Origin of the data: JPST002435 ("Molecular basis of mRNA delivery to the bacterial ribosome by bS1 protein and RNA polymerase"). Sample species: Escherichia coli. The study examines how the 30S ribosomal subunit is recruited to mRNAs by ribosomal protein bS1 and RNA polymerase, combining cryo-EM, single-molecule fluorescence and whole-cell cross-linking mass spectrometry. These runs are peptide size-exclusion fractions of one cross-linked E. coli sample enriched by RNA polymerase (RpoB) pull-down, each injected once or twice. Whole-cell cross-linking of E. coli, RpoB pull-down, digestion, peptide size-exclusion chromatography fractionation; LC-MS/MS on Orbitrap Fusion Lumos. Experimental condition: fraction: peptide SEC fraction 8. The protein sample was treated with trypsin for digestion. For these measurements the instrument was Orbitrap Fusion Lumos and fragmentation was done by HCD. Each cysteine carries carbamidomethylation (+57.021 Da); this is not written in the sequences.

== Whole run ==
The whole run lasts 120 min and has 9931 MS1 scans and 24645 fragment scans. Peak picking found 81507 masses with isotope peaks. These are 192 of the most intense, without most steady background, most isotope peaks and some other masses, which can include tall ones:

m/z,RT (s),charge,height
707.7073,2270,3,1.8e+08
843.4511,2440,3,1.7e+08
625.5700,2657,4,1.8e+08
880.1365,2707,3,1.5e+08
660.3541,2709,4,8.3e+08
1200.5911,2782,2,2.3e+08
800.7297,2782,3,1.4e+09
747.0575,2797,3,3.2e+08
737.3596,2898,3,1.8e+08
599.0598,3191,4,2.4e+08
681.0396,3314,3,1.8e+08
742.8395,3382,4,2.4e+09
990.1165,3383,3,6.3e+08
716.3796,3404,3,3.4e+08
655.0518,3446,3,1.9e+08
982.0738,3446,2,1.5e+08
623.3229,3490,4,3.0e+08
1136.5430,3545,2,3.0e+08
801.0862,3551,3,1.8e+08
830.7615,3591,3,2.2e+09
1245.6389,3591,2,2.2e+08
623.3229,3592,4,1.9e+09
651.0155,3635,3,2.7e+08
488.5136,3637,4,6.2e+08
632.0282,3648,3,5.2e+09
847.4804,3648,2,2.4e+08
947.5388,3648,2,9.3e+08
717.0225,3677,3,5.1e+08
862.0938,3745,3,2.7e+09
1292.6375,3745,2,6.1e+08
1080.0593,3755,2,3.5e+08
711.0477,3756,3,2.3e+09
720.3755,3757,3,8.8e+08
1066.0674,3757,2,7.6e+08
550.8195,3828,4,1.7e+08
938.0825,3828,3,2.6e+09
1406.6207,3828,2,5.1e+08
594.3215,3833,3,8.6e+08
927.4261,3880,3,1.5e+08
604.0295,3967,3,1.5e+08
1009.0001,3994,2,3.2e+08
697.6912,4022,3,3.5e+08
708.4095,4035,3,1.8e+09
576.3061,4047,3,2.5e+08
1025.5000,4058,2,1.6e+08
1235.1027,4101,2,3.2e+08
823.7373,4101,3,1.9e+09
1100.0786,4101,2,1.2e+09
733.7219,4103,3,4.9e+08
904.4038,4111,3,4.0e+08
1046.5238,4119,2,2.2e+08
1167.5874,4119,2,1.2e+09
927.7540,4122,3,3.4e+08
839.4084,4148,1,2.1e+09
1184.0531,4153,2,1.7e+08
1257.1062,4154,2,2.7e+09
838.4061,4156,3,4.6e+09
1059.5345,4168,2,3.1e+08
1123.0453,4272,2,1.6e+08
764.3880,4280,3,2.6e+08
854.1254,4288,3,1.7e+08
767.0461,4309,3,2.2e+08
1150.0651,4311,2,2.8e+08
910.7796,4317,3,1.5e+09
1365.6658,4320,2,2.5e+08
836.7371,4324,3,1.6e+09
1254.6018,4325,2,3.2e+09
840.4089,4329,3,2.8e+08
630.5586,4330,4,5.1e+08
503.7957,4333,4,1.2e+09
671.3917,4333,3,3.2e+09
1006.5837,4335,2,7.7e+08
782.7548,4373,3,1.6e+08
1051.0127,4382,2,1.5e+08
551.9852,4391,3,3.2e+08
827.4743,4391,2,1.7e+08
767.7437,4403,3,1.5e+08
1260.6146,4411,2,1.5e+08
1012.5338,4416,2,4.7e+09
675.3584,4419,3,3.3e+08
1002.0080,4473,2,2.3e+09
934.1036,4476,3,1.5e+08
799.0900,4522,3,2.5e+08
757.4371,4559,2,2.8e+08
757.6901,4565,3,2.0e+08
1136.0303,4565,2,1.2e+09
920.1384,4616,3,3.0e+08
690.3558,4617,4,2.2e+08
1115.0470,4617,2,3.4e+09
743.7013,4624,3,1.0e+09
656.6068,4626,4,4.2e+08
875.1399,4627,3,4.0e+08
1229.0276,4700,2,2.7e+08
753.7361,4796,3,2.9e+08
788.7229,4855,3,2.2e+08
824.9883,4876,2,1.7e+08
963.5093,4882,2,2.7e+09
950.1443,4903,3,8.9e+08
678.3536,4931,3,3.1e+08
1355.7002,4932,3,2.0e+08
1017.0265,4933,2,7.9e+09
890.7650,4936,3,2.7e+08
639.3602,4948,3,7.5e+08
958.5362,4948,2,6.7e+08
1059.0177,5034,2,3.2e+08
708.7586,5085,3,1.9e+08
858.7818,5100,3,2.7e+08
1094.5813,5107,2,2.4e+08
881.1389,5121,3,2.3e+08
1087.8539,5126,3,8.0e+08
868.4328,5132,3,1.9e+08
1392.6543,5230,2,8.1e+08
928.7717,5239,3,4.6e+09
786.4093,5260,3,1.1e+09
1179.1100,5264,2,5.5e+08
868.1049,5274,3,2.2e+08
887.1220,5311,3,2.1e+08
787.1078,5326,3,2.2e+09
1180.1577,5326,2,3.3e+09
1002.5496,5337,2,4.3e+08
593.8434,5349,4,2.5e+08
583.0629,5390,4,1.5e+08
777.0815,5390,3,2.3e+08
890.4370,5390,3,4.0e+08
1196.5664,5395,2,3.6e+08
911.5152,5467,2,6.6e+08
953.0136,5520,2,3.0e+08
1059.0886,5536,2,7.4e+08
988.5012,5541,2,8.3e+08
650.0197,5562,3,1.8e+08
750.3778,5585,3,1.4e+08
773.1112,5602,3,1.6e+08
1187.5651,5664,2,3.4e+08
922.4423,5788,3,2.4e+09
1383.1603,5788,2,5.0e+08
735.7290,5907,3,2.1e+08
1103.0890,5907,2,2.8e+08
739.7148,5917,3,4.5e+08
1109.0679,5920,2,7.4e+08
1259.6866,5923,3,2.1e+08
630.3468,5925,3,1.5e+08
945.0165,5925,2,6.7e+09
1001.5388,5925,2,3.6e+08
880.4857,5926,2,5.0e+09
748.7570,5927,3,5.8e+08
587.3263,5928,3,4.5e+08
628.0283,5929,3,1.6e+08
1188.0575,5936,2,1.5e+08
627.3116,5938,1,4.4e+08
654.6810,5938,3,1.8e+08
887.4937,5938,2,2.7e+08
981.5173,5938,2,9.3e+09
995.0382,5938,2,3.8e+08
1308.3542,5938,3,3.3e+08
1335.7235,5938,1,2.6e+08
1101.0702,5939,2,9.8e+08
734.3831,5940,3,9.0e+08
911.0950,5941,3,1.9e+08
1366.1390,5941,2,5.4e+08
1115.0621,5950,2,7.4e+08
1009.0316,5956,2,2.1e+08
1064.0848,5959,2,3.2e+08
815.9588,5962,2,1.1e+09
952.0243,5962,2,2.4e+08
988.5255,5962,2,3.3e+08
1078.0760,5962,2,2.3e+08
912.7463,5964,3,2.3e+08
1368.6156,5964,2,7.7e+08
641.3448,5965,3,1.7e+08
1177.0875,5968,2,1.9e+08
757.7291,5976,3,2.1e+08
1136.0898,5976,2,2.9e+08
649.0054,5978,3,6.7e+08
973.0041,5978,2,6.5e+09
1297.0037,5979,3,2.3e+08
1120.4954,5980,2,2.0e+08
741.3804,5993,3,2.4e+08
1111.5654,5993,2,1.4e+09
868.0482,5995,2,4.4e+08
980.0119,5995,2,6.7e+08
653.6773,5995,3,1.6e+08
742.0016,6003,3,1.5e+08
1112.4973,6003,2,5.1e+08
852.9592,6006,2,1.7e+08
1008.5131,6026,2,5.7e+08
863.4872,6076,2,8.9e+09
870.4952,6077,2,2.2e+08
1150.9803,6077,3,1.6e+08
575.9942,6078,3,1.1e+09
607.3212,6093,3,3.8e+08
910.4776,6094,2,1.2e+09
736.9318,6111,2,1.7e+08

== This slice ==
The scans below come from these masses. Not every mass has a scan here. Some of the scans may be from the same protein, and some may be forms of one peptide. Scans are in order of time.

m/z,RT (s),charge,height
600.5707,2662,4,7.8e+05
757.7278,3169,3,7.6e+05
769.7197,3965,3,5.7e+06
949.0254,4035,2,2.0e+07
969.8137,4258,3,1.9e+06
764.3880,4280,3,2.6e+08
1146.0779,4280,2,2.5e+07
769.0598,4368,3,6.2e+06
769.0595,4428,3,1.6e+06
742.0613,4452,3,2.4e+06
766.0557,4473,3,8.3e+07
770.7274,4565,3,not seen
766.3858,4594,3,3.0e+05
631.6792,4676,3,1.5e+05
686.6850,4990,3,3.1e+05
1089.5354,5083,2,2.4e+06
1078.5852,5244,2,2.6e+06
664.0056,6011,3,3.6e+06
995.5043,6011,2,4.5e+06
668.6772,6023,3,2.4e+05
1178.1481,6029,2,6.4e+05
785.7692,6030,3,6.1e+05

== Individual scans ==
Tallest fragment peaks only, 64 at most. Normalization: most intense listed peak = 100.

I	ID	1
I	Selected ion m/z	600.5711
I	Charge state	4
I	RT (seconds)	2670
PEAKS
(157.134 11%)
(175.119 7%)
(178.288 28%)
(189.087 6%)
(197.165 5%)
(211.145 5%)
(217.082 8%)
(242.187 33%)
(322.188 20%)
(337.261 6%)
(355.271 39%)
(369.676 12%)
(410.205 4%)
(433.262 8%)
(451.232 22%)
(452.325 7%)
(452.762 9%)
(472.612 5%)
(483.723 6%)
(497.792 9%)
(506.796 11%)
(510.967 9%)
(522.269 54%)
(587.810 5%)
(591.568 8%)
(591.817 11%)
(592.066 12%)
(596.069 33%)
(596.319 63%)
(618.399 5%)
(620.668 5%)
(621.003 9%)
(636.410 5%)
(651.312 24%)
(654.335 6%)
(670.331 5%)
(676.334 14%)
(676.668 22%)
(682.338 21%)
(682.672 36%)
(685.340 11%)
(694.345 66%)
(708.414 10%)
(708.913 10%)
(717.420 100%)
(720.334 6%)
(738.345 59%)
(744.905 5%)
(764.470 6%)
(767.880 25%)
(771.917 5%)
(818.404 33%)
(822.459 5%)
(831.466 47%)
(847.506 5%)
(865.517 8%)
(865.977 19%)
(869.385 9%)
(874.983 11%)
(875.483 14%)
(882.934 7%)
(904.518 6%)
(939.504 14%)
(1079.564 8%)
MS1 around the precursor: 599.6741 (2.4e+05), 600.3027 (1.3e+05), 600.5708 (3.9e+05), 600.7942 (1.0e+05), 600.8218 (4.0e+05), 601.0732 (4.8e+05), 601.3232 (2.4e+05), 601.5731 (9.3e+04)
Matched peaks: y1 175.119 | y2 322.188 | y3 451.232 | y4 522.269 | y5 651.312 | y6 738.345 | y6^2 369.676 | y7 869.385 | y8^2 483.723 | y12^2 694.345 | y13^2 767.880 | y14^2 818.404 | y18^3 682.338 | b2 242.187 | b3 355.271 | b4 452.325 | b6 636.410 | b7 764.470 | b8 865.517 | b8^2 433.262 | b9^2 506.796 | b13^2 717.420 | b14^3 510.967 | b15^2 831.466 | b16^2 874.983 | b17^2 939.504 | y6-H2O 720.334 | y12-H2O^2 685.340 | b3-H2O 337.261 | b6-H2O 618.399 | b8-H2O 847.506 | b9-H2O^2 497.792 | b13-H2O^2 708.414 | b13-NH3^2 708.913 | b15-H2O^2 822.459 | b16-H2O^2 865.977 | prec-H2O^4 596.069 | prec-NH3^4 596.319 | internal SE-CO 189.087 | internal IP 211.145 | internal SE 217.082 | internal PPSQ 410.205 | y18^3 iso1 682.672 | b16^2 iso1 875.483
Possible sequences:
1. KLIPPSQTFPRPAPMSEAEFR, probability 99%
From: Transaldolase A (talA, P0A869)

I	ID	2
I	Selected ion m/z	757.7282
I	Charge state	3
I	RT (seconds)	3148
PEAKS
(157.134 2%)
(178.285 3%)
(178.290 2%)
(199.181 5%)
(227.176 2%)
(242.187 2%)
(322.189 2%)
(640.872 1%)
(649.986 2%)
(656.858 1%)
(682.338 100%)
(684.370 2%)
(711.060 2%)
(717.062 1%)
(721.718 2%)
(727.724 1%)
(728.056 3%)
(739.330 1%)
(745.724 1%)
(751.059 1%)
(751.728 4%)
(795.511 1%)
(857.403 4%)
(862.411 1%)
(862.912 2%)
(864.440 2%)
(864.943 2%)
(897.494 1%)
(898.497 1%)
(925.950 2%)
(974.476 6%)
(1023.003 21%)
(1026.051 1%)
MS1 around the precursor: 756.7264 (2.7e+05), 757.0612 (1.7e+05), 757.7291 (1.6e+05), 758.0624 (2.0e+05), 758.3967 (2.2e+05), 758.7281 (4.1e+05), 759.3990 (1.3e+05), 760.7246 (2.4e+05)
Compared with scan 1, this peptide measures about 128.09 Da lighter. Shared peaks include scan 1's y2 and y18^3. Shifted by that mass: scan 1's b3 to 227.176 (b2 here).
Matched peaks: y2 322.189 | y16^2 925.950 | y17^2 974.476 | y17^3 649.986 | y18^2 1023.003 | y18^3 682.338 | b2 227.176 | a2 199.181 | prec-H2O^3 751.728
Possible sequences:
1. LIPPSQTFPRPAPMSEAEFR, probability 60%
2. another sequence or form, probability 40%
From: Transaldolase A (talA, P0A869), if the peptide is right

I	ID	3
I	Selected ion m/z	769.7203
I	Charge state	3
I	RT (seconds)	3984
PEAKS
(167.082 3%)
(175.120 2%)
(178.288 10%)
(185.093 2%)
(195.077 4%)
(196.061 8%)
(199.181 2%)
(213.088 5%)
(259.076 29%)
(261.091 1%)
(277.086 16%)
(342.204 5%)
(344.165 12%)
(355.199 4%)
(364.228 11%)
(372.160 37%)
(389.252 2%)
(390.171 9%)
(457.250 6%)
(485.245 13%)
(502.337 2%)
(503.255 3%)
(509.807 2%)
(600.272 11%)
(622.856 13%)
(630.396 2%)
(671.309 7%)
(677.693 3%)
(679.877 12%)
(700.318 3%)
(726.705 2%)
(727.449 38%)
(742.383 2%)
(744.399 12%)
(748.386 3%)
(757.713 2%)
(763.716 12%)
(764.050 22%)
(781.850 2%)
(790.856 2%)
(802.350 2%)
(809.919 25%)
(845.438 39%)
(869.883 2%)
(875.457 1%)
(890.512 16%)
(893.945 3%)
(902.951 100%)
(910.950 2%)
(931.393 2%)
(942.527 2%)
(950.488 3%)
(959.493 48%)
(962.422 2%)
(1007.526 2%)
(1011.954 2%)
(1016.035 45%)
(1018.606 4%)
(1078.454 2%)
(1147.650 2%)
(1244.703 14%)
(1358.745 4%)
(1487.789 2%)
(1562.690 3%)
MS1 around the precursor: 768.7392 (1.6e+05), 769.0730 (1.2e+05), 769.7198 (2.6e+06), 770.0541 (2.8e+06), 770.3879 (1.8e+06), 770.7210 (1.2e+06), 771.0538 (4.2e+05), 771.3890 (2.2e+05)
Matched peaks: y1 175.120 | y3 389.252 | y4 502.337 | y5 630.396 | y6 727.449 | y6^2 364.228 | y7 890.512 | y8 1018.606 | y8^2 509.807 | y9 1147.650 | y10 1244.703 | y10^2 622.856 | y11 1358.745 | y11^2 679.877 | y12 1487.789 | y12^2 744.399 | y13^2 809.919 | y14^2 845.438 | y15^2 902.951 | y16^2 959.493 | y17^2 1016.035 | y17^3 677.693 | y18^3 726.705 | b2 277.086 | b3 390.171 | b4 503.255 | b13^2 790.856 | y15-H2O^2 893.945 | y16-H2O^2 950.488 | y17-NH3^2 1007.526 | b2-CH4SO 213.088 | b2-H2O 259.076 | b3-H2O 372.160 | b4-H2O 485.245 | b5-H2O 600.272 | b6-H2O 671.309 | b7-H2O 802.350 | b8-H2O 931.393 | b12-H2O^2 700.318 | b13-H2O 1562.690 | b13-H2O^2 781.850 | prec-CH4SO^3 748.386 | prec-H2O^3 763.716 | prec-NH3^3 764.050 | internal ME 261.091 | internal LLD 342.204 | internal PEK 355.199
Possible sequences:
1. EM(+15.99)LLDAMENPEKYPQLTIR, probability 99%
From: Formate acetyltransferase 1 (pflB, P09373)

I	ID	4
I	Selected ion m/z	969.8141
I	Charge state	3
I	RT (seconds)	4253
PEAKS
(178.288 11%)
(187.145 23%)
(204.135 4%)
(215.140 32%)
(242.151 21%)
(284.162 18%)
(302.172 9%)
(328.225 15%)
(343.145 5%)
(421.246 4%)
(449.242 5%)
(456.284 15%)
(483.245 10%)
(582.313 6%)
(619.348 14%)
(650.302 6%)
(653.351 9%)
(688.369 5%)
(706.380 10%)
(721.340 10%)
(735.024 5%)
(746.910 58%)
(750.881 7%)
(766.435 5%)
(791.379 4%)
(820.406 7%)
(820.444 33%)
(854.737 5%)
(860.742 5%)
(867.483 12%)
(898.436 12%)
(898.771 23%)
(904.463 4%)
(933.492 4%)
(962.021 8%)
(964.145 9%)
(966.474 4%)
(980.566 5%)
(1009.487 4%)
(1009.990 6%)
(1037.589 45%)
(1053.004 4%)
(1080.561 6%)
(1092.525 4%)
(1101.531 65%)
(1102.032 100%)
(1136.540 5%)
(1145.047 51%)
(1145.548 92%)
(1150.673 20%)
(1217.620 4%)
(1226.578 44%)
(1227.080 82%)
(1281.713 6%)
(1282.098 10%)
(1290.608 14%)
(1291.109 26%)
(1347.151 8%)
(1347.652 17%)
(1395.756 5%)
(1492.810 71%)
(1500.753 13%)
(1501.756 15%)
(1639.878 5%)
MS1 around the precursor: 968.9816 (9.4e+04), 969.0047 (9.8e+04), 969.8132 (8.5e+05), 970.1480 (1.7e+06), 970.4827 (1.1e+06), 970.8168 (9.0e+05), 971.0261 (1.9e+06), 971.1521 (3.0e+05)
Matched peaks: y2 204.135 | y6 650.302 | y7 721.340 | y8 820.406 | y9 933.492 | y10 1080.561 | y11 1217.620 | y13 1500.753 | y13^2 750.881 | y18^2 1009.487 | y19^2 1053.004 | y20^2 1101.531 | y21^2 1145.047 | y22^2 1226.578 | y23^2 1290.608 | y23^3 860.742 | y24^2 1347.151 | y24^3 898.436 | b2 215.140 | b3 328.225 | b4 456.284 | b5 619.348 | b6 706.380 | y20-H2O^2 1092.525 | y21-NH3^2 1136.540 | y23-NH3^2 1282.098 | b6-H2O 688.369 | a2 187.145 | prec-NH3^3 964.145 | y24^3 iso1 898.771 | y18^2 iso1 1009.990 | y20^2 iso1 1102.032 | y21^2 iso1 1145.548 | y22^2 iso1 1227.080 | y23^2 iso1 1291.109 | y24^2 iso1 1347.652 | y13 iso1 1501.756
Possible sequences:
1. TLLQYSPSSTNSQPWHFIVASTEEGK, probability 99%
From: Oxygen-insensitive NAD(P)H nitroreductase (nfsB, P38489)

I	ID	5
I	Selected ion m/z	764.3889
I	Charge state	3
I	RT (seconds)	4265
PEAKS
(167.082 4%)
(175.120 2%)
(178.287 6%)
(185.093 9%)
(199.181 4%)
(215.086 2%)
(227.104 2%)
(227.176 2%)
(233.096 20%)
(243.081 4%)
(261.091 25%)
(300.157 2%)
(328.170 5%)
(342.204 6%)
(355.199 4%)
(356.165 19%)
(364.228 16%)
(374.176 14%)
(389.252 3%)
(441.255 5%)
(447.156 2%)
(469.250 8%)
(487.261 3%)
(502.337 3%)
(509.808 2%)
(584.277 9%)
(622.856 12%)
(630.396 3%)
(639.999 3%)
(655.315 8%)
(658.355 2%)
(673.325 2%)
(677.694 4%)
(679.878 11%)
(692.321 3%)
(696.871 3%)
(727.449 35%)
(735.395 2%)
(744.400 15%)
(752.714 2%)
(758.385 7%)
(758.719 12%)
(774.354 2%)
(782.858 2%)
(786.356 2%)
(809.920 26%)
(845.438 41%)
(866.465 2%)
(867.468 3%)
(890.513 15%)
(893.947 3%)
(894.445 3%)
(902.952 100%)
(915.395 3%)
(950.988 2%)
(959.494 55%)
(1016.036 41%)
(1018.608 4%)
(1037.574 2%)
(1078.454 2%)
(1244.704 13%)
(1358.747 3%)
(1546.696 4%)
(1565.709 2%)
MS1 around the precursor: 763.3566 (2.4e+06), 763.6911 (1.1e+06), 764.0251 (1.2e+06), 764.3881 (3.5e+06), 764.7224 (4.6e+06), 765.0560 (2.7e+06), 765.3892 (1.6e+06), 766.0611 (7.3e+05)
Relative to scan 3, this peptide measures about 15.99 Da lighter. The peaks in common include that scan's y11^2, y12^2, y13^2, y14^2, y15^2, y16^2, y17^2 and y17^3. Shifted by that mass, divided by the ion's charge: that scan's b2 to 261.091, b3 to 374.176, b4 to 487.261, b13^2 to 782.858.
Matched peaks: y1 175.120 | y3 389.252 | y4 502.337 | y5 630.396 | y6 727.449 | y6^2 364.228 | y7 890.513 | y8 1018.608 | y8^2 509.808 | y10 1244.704 | y10^2 622.856 | y11 1358.747 | y11^2 679.878 | y12^2 744.400 | y13^2 809.920 | y14^2 845.438 | y15^2 902.952 | y16^2 959.494 | y16^3 639.999 | y17^2 1016.036 | y17^3 677.694 | b2 261.091 | b3 374.176 | b4 487.261 | b6 673.325 | b13^2 782.858 | y12-H2O^2 735.395 | y15-H2O^2 893.947 | y15-NH3^2 894.445 | y16-NH3^2 950.988 | b2-H2O 243.081 | b3-H2O 356.165 | b4-H2O 469.250 | b5-H2O 584.277 | b6-H2O 655.315 | b7-H2O 786.356 | b8-H2O 915.395 | b12-H2O^2 692.321 | b13-H2O 1546.696 | a2 233.096 | prec-H2O^3 758.385 | prec-NH3^3 758.719 | internal LL-CO 199.181 | internal PE 227.104 | internal LL 227.176 | internal LDA 300.157 | internal LLD 342.204 | internal PEK 355.199 | internal DAME 447.156
Possible sequences:
1. EMLLDAMENPEKYPQLTIR, probability 99%
From: Formate acetyltransferase 1 (pflB, P09373)

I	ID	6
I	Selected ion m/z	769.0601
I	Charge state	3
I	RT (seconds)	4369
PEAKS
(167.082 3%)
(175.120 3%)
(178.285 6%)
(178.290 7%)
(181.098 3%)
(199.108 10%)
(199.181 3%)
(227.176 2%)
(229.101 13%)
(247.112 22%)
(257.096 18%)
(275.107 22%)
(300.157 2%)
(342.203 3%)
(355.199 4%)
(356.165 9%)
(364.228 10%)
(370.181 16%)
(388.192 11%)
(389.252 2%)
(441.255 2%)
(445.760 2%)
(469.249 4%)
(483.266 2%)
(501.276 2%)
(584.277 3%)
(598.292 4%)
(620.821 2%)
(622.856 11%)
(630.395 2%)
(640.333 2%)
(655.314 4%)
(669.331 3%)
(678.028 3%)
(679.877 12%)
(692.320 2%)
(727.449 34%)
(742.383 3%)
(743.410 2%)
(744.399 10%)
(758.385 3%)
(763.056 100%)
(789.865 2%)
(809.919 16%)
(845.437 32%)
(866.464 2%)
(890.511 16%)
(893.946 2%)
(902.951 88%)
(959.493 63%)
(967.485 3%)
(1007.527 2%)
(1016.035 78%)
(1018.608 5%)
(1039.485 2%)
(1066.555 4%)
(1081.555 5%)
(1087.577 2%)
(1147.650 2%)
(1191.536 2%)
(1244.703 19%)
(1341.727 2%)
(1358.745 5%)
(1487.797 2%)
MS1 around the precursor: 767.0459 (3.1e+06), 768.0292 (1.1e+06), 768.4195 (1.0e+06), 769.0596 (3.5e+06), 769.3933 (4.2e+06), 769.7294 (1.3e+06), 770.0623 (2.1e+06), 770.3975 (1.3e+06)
Against scan 5, this peptide measures about 14.01 Da heavier. Shared peaks include scan 5's y11, y11^2, y12^2, y13^2, y14^2, y15^2, y16^2 and y17^2. Shifted by that mass, divided by the ion's charge: that scan's b2 to 275.107, b3 to 388.192, b4 to 501.276, b13^2 to 789.865.
Matched peaks: y1 175.120 | y3 389.252 | y5 630.395 | y6 727.449 | y6^2 364.228 | y7 890.511 | y7^2 445.760 | y8 1018.608 | y9 1147.650 | y10 1244.703 | y10^2 622.856 | y11 1358.745 | y11^2 679.877 | y12 1487.797 | y12^2 744.399 | y13^2 809.919 | y14^2 845.437 | y15^2 902.951 | y16^2 959.493 | y17^2 1016.035 | y18^2 1081.555 | b2 275.107 | b3 388.192 | b4 501.276 | b13^2 789.865 | y11-NH3 1341.727 | y15-H2O^2 893.946 | y17-NH3^2 1007.527 | b2-H2O 257.096 | b3-H2O 370.181 | b4-H2O 483.266 | b5-H2O 598.292 | b6-H2O 669.331 | a2 247.112 | prec-H2O^3 763.056 | internal LL-CO 199.181 | internal LL 227.176 | internal LDA 300.157 | internal LLD 342.203 | internal PEK 355.199
Possible sequences:
1. E(+14.02)MLLDAMENPEKYPQLTIR, probability 90%
From: Formate acetyltransferase 1 (pflB, P09373)

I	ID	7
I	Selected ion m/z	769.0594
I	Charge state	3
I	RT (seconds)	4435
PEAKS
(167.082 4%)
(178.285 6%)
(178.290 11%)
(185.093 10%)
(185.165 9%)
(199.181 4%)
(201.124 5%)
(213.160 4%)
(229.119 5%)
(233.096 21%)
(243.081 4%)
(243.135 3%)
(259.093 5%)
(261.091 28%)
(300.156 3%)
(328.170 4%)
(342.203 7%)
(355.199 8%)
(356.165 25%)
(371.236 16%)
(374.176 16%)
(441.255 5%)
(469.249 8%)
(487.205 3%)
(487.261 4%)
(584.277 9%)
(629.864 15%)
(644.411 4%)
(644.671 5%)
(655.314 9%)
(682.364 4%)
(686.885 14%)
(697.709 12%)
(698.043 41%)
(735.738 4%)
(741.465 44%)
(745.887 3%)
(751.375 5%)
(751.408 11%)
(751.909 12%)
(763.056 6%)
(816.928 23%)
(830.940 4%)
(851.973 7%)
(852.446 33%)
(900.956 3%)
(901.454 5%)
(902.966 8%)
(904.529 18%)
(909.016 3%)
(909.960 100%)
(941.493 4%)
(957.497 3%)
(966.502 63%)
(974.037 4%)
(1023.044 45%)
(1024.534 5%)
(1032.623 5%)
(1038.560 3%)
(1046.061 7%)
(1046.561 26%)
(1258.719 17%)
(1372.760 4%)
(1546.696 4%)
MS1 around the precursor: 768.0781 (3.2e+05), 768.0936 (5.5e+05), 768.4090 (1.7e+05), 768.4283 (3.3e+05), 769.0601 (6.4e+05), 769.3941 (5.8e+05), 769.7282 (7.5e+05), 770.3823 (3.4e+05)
Against scan 5, this peptide measures about 14.01 Da heavier. Shared peaks include scan 5's b2, b3 and b4. Shifted by that mass, divided by the ion's charge: scan 5's y5 to 644.411, y6 to 741.465, y6^2 to 371.236, y7 to 904.529, y8 to 1032.623.
Matched peaks: y5 644.411 | y6 741.465 | y6^2 371.236 | y7 904.529 | y8 1032.623 | y10 1258.719 | y10^2 629.864 | y11 1372.760 | y11^2 686.885 | y12^2 751.408 | y13^2 816.928 | y14^2 852.446 | y15^2 909.960 | y16^2 966.502 | y16^3 644.671 | y17^2 1023.044 | y17^3 682.364 | b2 261.091 | b3 374.176 | b4 487.261 | y15-H2O^2 900.956 | y15-NH3^2 901.454 | y16-H2O^2 957.497 | b2-H2O 243.081 | b3-H2O 356.165 | b4-H2O 469.249 | b5-H2O 584.277 | b6-H2O 655.314 | b13-H2O 1546.696 | a2 233.096 | prec-H2O^3 763.056 | internal LD-CO 201.124 | internal LD 229.119 | internal LDA 300.156 | internal LLD 342.203 | internal PEK 355.199 | y12^2 iso1 751.909
Possible sequences:
1. EMLLDAMENPEKYPQLTIR(+14.02), probability 85%
2. another sequence or form, probability 15%
From: Formate acetyltransferase 1 (pflB, P09373)

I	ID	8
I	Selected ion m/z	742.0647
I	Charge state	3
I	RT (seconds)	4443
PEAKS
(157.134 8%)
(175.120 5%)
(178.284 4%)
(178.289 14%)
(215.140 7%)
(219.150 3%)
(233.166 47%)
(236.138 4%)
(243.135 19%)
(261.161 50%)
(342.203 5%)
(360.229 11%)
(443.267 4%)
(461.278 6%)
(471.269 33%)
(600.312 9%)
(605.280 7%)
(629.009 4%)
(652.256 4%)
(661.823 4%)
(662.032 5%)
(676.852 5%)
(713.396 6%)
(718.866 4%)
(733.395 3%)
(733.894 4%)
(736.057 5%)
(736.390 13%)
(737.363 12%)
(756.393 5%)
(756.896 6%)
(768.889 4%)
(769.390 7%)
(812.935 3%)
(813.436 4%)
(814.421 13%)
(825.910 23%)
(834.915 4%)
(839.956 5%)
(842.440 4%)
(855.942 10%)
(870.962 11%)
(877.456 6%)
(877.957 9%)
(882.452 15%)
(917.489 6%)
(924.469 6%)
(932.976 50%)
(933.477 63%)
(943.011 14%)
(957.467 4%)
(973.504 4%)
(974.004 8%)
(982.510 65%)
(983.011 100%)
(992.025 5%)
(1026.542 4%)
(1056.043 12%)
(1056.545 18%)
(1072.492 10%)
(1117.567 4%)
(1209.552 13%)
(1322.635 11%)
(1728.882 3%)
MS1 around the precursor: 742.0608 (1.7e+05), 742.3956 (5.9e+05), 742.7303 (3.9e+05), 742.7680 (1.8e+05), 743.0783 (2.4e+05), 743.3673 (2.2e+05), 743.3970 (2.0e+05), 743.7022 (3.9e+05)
Matched peaks: y1 175.120 | y4 471.269 | y4^2 236.138 | y5 600.312 | y6 713.396 | y7 842.440 | y8 957.467 | y9 1072.492 | y10 1209.552 | y10^2 605.280 | y11 1322.635 | y11^2 661.823 | y13^2 768.889 | y14^2 825.910 | y15^2 882.452 | y16^2 932.976 | y17^2 982.510 | y18^2 1056.043 | b2 261.161 | b3 360.229 | b4 461.278 | b13^2 756.393 | b14^2 812.935 | b15^2 877.456 | y16-NH3^2 924.469 | y17-H2O^2 973.504 | y17-NH3^2 974.004 | b4-H2O 443.267 | a2 233.166 | prec-H2O^3 736.057 | prec-NH3^3 736.390 | internal TL 215.140 | internal EL 243.135 | b13^2 iso1 756.896 | y13^2 iso1 769.390 | b14^2 iso1 813.436 | b15^2 iso1 877.957 | y16^2 iso1 933.477 | y17^2 iso1 983.011 | y18^2 iso1 1056.545
Possible sequences:
1. IFVTLNTILHDDELEPAQR, probability 99%
From: 23S rRNA 5-hydroxycytidine C2501 synthase (rlhA, P76104)

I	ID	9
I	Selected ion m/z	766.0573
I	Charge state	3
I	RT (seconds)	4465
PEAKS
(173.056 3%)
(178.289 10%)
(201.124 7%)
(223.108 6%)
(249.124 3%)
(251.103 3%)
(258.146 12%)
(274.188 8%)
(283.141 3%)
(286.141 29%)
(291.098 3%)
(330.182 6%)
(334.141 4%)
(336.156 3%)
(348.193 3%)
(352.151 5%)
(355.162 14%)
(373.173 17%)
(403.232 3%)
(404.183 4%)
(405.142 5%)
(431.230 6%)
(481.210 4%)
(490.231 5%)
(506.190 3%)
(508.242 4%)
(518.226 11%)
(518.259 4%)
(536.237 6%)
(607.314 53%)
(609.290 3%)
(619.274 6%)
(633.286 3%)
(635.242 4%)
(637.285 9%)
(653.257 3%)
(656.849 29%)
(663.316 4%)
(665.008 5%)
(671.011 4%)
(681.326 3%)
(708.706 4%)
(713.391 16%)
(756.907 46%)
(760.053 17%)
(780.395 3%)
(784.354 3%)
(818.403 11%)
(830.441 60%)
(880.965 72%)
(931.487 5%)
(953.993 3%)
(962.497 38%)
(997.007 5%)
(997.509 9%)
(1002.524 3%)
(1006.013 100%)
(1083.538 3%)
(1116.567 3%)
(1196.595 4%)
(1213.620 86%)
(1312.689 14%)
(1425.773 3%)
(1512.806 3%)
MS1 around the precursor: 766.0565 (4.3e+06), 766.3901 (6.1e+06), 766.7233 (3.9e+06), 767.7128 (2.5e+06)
Matched peaks: y2 274.188 | y3 403.232 | y4 518.259 | y5 633.286 | y7 818.403 | y8 931.487 | y9 1002.524 | y10 1116.567 | y11 1213.620 | y11^2 607.314 | y12 1312.689 | y12^2 656.849 | y13 1425.773 | y13^2 713.391 | y14 1512.806 | y14^2 756.907 | y15^2 830.441 | y16^2 880.965 | y17^2 962.497 | y18^2 1006.013 | y18^3 671.011 | y19^3 708.706 | b2 173.056 | b3 286.141 | b4 373.173 | b5 536.237 | b6 637.285 | b7 784.354 | b10 1083.538 | y11-NH3 1196.595 | y17-NH3^2 953.993 | y18-H2O^2 997.007 | y18-NH3^2 997.509 | b4-H2O 355.162 | b5-H2O 518.226 | b6-H2O 619.274 | a3 258.146 | a5 508.242 | a6 609.290 | prec-H2O^3 760.053 | internal IS 201.124 | internal SY-CO 223.108 | internal TF 249.124 | internal SY 251.103 | internal PNA 283.141 | internal FSI-H2O 330.182 | internal SYT-H2O 334.141 | internal TFS 336.156 | internal FSI 348.193 | internal SYT 352.151
Possible sequences:
1. DGISYTFSIVPNALGKDDEVR, probability 99%
From: Formate acetyltransferase 1 (pflB, P09373)

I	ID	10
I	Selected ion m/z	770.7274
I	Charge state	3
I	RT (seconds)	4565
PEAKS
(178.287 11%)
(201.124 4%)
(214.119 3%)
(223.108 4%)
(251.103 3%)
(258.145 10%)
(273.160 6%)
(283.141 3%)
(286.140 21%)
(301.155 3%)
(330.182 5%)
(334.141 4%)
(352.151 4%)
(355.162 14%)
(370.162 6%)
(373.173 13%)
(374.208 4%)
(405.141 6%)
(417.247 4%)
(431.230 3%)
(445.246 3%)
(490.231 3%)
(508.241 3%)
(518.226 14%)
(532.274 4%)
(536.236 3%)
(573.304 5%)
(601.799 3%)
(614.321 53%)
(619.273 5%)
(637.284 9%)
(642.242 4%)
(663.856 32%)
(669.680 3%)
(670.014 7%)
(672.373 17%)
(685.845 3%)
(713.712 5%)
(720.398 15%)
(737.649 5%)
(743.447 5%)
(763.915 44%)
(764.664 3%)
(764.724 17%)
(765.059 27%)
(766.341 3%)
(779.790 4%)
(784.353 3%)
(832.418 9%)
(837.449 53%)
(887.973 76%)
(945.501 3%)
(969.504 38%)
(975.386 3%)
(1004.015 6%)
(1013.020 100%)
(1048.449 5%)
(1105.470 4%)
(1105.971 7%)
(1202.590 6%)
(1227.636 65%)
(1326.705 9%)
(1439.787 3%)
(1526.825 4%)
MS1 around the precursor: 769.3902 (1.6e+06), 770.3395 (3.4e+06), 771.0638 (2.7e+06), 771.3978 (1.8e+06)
Compared with scan 9, the neutral mass is about 14.01 Da heavier. Recurring here: scan 9's b3, b4, b5, b6 and b7. Shifted by that mass: scan 9's y3 to 417.247, y4 to 532.274, y7 to 832.418, y8 to 945.501, y11 to 1227.636.
Matched peaks: y3 417.247 | y4 532.274 | y7 832.418 | y8 945.501 | y11 1227.636 | y11^2 614.321 | y12 1326.705 | y12^2 663.856 | y13 1439.787 | y13^2 720.398 | y14 1526.825 | y14^2 763.915 | y15^2 837.449 | y16^2 887.973 | y17^2 969.504 | y18^2 1013.020 | b3 286.140 | b4 373.173 | b5 536.236 | b6 637.284 | b7 784.353 | y18-H2O^2 1004.015 | b4-H2O 355.162 | b5-H2O 518.226 | b6-H2O 619.273 | b7-H2O 766.341 | a3 258.145 | a5 508.241 | prec-H2O^3 764.724 | prec-NH3^3 765.059 | internal IS 201.124 | internal SY-CO 223.108 | internal SY 251.103 | internal PNA 283.141 | internal SYT-H2O 334.141 | internal SYT 352.151
Possible sequences:
1. DGISYTFSIVPNALGKDDE(+14.02)VR, probability 80%
2. another sequence or form, probability 20%
From: Formate acetyltransferase 1 (pflB, P09373), if the peptide is right

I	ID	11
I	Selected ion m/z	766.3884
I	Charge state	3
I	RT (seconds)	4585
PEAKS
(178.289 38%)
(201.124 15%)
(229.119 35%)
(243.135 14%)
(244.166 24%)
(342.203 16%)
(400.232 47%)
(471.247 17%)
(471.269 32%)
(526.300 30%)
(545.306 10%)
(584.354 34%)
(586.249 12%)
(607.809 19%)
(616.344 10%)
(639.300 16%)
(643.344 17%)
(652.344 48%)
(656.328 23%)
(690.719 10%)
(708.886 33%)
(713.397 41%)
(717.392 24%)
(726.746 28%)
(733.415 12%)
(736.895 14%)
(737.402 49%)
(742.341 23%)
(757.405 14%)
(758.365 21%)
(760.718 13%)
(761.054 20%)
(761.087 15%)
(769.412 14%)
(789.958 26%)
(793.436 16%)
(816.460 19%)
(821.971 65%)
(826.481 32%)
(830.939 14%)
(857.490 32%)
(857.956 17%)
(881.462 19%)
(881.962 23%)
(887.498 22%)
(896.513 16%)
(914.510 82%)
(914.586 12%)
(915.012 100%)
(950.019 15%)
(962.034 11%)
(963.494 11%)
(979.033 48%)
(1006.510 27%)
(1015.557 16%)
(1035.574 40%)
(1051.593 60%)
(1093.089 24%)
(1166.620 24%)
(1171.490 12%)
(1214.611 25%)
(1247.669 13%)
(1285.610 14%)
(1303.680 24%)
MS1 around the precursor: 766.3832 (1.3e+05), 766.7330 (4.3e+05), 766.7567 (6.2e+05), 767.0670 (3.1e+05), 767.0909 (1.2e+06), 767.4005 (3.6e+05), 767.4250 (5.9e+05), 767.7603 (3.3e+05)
Compared with scan 9, this peptide measures about 0.99 Da heavier. Moved by the same mass, divided by the ion's charge: scan 9's y11 to 1214.611, y11^2 to 607.809, y14^2 to 757.405, y15^2 to 830.939, y16^2 to 881.462.
Matched peaks: y11 1214.611 | y11^2 607.809 | y14^2 757.405 | y15^2 830.939 | y16^2 881.462 | y18^2 1006.510 | prec-NH3^3 760.718 | prec-NH3^3 iso1 761.054 | y16^2 iso1 881.962
Possible sequences:
1. DGISYTFSIVPN(+0.98)ALGKDDEVR, probability 50%
2. another sequence or form, probability 50%
From: Formate acetyltransferase 1 (pflB, P09373), if the peptide is right

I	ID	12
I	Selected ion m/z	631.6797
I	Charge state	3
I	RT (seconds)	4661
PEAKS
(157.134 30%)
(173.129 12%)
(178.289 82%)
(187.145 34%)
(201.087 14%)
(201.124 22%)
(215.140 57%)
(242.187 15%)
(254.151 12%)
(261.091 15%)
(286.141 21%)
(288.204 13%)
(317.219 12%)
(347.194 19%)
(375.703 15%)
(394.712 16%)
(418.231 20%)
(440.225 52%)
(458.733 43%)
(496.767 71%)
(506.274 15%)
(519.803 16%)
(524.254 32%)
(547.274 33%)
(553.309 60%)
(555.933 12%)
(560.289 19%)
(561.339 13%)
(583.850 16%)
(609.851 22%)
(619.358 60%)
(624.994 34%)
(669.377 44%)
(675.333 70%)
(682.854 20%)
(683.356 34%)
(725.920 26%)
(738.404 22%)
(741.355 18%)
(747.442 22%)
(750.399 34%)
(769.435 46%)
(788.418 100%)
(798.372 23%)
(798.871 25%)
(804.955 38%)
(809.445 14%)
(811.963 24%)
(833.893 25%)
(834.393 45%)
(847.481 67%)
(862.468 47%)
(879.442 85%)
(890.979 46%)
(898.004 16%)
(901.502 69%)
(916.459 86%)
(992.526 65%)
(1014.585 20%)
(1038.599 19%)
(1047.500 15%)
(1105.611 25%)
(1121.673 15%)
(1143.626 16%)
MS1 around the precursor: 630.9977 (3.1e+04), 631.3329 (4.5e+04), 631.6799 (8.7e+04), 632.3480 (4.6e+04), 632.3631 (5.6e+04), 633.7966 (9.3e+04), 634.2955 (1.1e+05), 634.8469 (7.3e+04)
Matched peaks: y3 347.194 | y4 418.231 | y5 547.274 | y6 675.333 | y7 788.418 | y7^2 394.712 | y8 901.502 | y9 1014.585 | y10 1143.626 | b5 506.274 | b6 619.358 | b7 750.399 | b7^2 375.703 | b8 879.442 | b8^2 440.225 | b9 992.526 | b9^2 496.767 | b10 1105.611 | b10^2 553.309 | b11^2 609.851 | b13^2 738.404 | b15^2 809.445 | internal IS-CO 173.129 | internal EA 201.087 | internal IS 201.124 | internal ME 261.091
Possible sequences:
1. HISPALMELLLQEAAEK, probability 99%
From: Isocitrate dehydrogenase kinase/phosphatase (aceK, Q8X607)

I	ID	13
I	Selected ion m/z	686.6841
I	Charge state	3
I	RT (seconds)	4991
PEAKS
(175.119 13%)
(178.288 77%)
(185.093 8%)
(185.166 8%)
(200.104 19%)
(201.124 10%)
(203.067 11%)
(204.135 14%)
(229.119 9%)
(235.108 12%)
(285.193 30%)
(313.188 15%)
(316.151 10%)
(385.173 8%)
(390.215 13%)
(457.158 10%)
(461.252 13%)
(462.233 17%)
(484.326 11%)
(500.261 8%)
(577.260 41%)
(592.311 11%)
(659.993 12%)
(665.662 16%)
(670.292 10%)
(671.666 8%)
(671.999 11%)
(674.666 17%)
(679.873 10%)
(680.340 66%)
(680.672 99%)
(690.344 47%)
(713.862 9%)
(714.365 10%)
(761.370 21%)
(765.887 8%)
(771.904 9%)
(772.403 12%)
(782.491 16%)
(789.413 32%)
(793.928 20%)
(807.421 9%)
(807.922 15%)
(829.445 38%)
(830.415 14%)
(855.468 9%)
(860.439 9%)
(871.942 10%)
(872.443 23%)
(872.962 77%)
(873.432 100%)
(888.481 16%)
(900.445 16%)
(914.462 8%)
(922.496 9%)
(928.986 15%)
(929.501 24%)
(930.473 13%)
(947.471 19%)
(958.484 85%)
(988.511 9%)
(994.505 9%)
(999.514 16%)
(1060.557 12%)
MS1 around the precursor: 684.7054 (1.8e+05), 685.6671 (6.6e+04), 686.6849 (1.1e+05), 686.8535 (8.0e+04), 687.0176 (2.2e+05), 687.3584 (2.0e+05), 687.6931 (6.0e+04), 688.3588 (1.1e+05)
Matched peaks: y2 204.135 | y3 390.215 | y4 461.252 | y9 988.511 | y13^2 765.887 | y15^2 873.432 | y17^2 958.484 | b3 200.104 | b4 313.188 | b11^2 592.311 | b18-H2O^2 947.471 | a4 285.193
Possible sequences:
1. AAGLSQYEHLIDDAIAWGK, probability 99%
From: Transaldolase A (talA, P0A869)

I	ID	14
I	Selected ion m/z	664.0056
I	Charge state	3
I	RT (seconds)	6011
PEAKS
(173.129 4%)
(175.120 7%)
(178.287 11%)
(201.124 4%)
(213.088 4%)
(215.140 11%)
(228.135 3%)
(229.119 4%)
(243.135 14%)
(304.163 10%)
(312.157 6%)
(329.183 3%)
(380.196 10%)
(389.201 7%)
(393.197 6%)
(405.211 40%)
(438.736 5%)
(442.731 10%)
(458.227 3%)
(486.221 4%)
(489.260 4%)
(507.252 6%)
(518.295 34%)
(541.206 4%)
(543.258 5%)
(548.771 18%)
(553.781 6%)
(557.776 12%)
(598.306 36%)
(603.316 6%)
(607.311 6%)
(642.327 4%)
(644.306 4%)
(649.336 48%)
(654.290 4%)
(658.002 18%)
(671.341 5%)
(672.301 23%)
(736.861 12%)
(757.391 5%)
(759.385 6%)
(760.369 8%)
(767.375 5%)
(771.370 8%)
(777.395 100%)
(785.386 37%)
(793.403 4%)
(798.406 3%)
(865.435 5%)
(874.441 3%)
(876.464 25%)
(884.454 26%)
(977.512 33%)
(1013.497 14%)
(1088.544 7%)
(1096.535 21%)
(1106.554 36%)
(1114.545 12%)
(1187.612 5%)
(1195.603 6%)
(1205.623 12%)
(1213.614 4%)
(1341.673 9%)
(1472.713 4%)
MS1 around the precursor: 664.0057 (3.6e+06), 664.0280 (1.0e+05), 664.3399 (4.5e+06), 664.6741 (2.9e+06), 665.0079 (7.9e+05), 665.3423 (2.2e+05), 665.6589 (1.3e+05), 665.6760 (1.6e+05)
Matched peaks: y1 175.120 | y2 304.163 | y3 405.211 | y4 518.295 | y5 649.336 | y6 777.395 | y6^2 389.201 | y7 876.464 | y7^2 438.736 | y8 977.512 | y8^2 489.260 | y9 1106.554 | y9^2 553.781 | y10 1205.623 | y10^2 603.316 | y15^2 874.441 | b2 243.135 | b5 486.221 | b6 672.301 | b7 785.386 | b8 884.454 | b9 1013.497 | b10 1114.545 | b11 1213.614 | b12 1341.673 | b13 1472.713 | y6-H2O 759.385 | y6-NH3 760.369 | y6-H2O^2 380.196 | y9-H2O 1088.544 | y10-H2O 1187.612 | y15-H2O^2 865.435 | b6-H2O 654.290 | b7-H2O 767.375 | b10-H2O 1096.535 | b11-H2O 1195.603 | a2 215.140 | a5 458.227 | a6 644.306 | a7 757.391 | prec-H2O^3 658.002 | internal TV-CO 173.129 | internal TV 201.124 | internal VQ 228.135 | internal VE 229.119 | internal TVQ 329.183
Possible sequences:
1. IEGGEWLVETVQMLTER, probability 99%
From: 3-methyl-2-oxobutanoate hydroxymethyltransferase (panB, P31057)

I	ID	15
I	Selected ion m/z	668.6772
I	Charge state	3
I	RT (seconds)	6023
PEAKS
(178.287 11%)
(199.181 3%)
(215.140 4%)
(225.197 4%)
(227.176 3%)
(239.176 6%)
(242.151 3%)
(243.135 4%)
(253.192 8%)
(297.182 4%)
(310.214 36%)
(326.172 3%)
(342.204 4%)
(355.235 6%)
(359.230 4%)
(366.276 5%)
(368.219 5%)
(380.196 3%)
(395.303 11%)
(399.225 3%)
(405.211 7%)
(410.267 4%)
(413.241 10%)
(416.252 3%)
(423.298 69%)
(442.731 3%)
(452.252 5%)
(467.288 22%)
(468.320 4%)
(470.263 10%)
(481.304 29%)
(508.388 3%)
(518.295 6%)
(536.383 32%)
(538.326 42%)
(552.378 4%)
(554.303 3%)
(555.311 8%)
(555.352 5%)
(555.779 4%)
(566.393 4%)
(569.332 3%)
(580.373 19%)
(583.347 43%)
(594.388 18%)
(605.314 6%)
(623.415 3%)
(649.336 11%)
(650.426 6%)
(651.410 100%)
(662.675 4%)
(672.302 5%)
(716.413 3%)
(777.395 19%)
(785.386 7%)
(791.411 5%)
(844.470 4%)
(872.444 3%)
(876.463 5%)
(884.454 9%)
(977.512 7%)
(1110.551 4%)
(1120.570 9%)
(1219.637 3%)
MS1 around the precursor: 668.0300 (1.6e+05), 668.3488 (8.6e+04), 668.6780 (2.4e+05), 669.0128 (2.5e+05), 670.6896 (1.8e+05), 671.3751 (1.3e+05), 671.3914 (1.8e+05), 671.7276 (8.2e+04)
Compared with scan 14, the neutral mass is about 14.01 Da heavier. Recurring here: that scan's b7, b8, y3, y4, y5, y6, y7 and y8. Moved by the same mass: that scan's y9 to 1120.570, y10 to 1219.637.
Matched peaks: y3 405.211 | y4 518.295 | y5 649.336 | y6 777.395 | y7 876.463 | y8 977.512 | y9 1120.570 | y10 1219.637 | b2 243.135 | b6 672.302 | b7 785.386 | b8 884.454 | y6-H2O^2 380.196 | y15-H2O^2 872.444 | b10-H2O 1110.551 | a2 215.140 | prec-H2O^3 662.675
Possible sequences:
1. IEGGEWLVE(+14.02)TVQMLTER, probability 90%
From: 3-methyl-2-oxobutanoate hydroxymethyltransferase (panB, P31057)

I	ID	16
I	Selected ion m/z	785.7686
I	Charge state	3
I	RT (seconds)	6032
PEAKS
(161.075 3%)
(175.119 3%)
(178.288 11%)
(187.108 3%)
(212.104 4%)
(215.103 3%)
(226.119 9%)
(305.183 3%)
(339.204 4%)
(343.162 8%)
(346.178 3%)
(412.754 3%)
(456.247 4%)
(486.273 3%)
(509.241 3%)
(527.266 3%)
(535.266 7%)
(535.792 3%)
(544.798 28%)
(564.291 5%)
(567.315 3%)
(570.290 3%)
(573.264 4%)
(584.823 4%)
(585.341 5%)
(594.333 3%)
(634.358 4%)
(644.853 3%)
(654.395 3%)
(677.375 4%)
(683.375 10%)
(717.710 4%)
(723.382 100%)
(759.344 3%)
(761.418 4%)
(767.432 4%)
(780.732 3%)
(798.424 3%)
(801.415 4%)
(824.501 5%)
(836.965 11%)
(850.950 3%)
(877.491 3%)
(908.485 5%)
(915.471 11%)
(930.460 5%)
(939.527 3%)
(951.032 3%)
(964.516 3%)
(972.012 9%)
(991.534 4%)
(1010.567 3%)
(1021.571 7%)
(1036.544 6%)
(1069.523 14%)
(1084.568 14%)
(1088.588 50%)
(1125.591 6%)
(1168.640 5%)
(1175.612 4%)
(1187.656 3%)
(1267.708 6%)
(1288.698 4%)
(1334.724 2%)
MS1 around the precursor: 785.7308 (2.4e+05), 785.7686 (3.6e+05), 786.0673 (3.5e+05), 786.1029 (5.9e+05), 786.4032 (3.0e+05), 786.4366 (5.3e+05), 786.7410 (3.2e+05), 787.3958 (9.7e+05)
Matched peaks: y1 175.119 | y4 564.291 | y5 677.375 | y7 877.491 | y8 991.534 | y9 1088.588 | y9^2 544.798 | y10 1187.656 | y10^2 594.333 | y11 1334.724 | y15^2 836.965 | b2 215.103 | b3 343.162 | b4 456.247 | b5 570.290 | b6 683.375 | b9 908.485 | b10 1021.571 | b11 1168.640 | b12 1267.708 | y9-H2O^2 535.792 | a2 187.108 | internal PGA 226.119 | internal LPGA 339.204 | internal PGALF 486.273 | internal PGALFV 585.341
Possible sequences:
1. DVQINLPGALFVPNSLLNQFR, probability 99%
From: 23S rRNA 5-hydroxycytidine C2501 synthase (rlhA, P76104)
Looks chimeric with: GMPQIEVTFDIDADGILHVSAK, 3+, precursor 786.07. Ions: y3 305.183 | b5 527.266 | y6 654.395 | y8 824.501 | y9 939.527 | y10 1010.567 | y11 1125.591

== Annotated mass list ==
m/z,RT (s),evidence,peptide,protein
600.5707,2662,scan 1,KLIPPSQTFPRPAPMSEAEFR,talA
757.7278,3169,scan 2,LIPPSQTFPRPAPMSEAEFR (uncertain),"talA, if the peptide is right"
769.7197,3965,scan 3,EM(+15.99)LLDAMENPEKYPQLTIR,pflB
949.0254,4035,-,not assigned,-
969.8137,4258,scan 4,TLLQYSPSSTNSQPWHFIVASTEEGK,nfsB
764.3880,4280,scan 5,EMLLDAMENPEKYPQLTIR,pflB
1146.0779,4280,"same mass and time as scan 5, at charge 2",EMLLDAMENPEKYPQLTIR,pflB
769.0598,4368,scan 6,E(+14.02)MLLDAMENPEKYPQLTIR,pflB
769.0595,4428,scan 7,EMLLDAMENPEKYPQLTIR(+14.02),pflB
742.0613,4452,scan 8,IFVTLNTILHDDELEPAQR,rlhA
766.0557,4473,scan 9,DGISYTFSIVPNALGKDDEVR,pflB
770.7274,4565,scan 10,DGISYTFSIVPNALGKDDE(+14.02)VR (uncertain),"pflB, if the peptide is right"
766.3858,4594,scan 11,DGISYTFSIVPN(+0.98)ALGKDDEVR (uncertain),"pflB, if the peptide is right"
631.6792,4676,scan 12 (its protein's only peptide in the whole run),HISPALMELLLQEAAEK,aceK (rests on one peptide)
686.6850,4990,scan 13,AAGLSQYEHLIDDAIAWGK,talA
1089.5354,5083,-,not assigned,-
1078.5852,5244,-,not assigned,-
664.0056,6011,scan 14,IEGGEWLVETVQMLTER,panB
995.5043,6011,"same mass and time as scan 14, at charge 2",IEGGEWLVETVQMLTER,panB
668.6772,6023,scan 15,IEGGEWLVE(+14.02)TVQMLTER,panB
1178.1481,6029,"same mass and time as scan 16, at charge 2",DVQINLPGALFVPNSLLNQFR,rlhA
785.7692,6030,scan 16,DVQINLPGALFVPNSLLNQFR,rlhA

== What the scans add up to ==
- Scans 1 and 13: 2 peptides of Transaldolase A (talA, P0A869). These scans cover residues 41-59 and 261-281 of its 316 residues. Scan 2 may belong here too.
- Scans 3, 5, 6, 7 and 9: 2 peptides of Formate acetyltransferase 1 (pflB, P09373). These scans cover residues 662-682 and 714-732 of its 760 residues. Scans 10 and 11 may belong here too.
- Scans 8 and 16: 2 peptides of 23S rRNA 5-hydroxycytidine C2501 synthase (rlhA, P76104). These scans cover residues 65-83 and 473-493 of its 653 residues.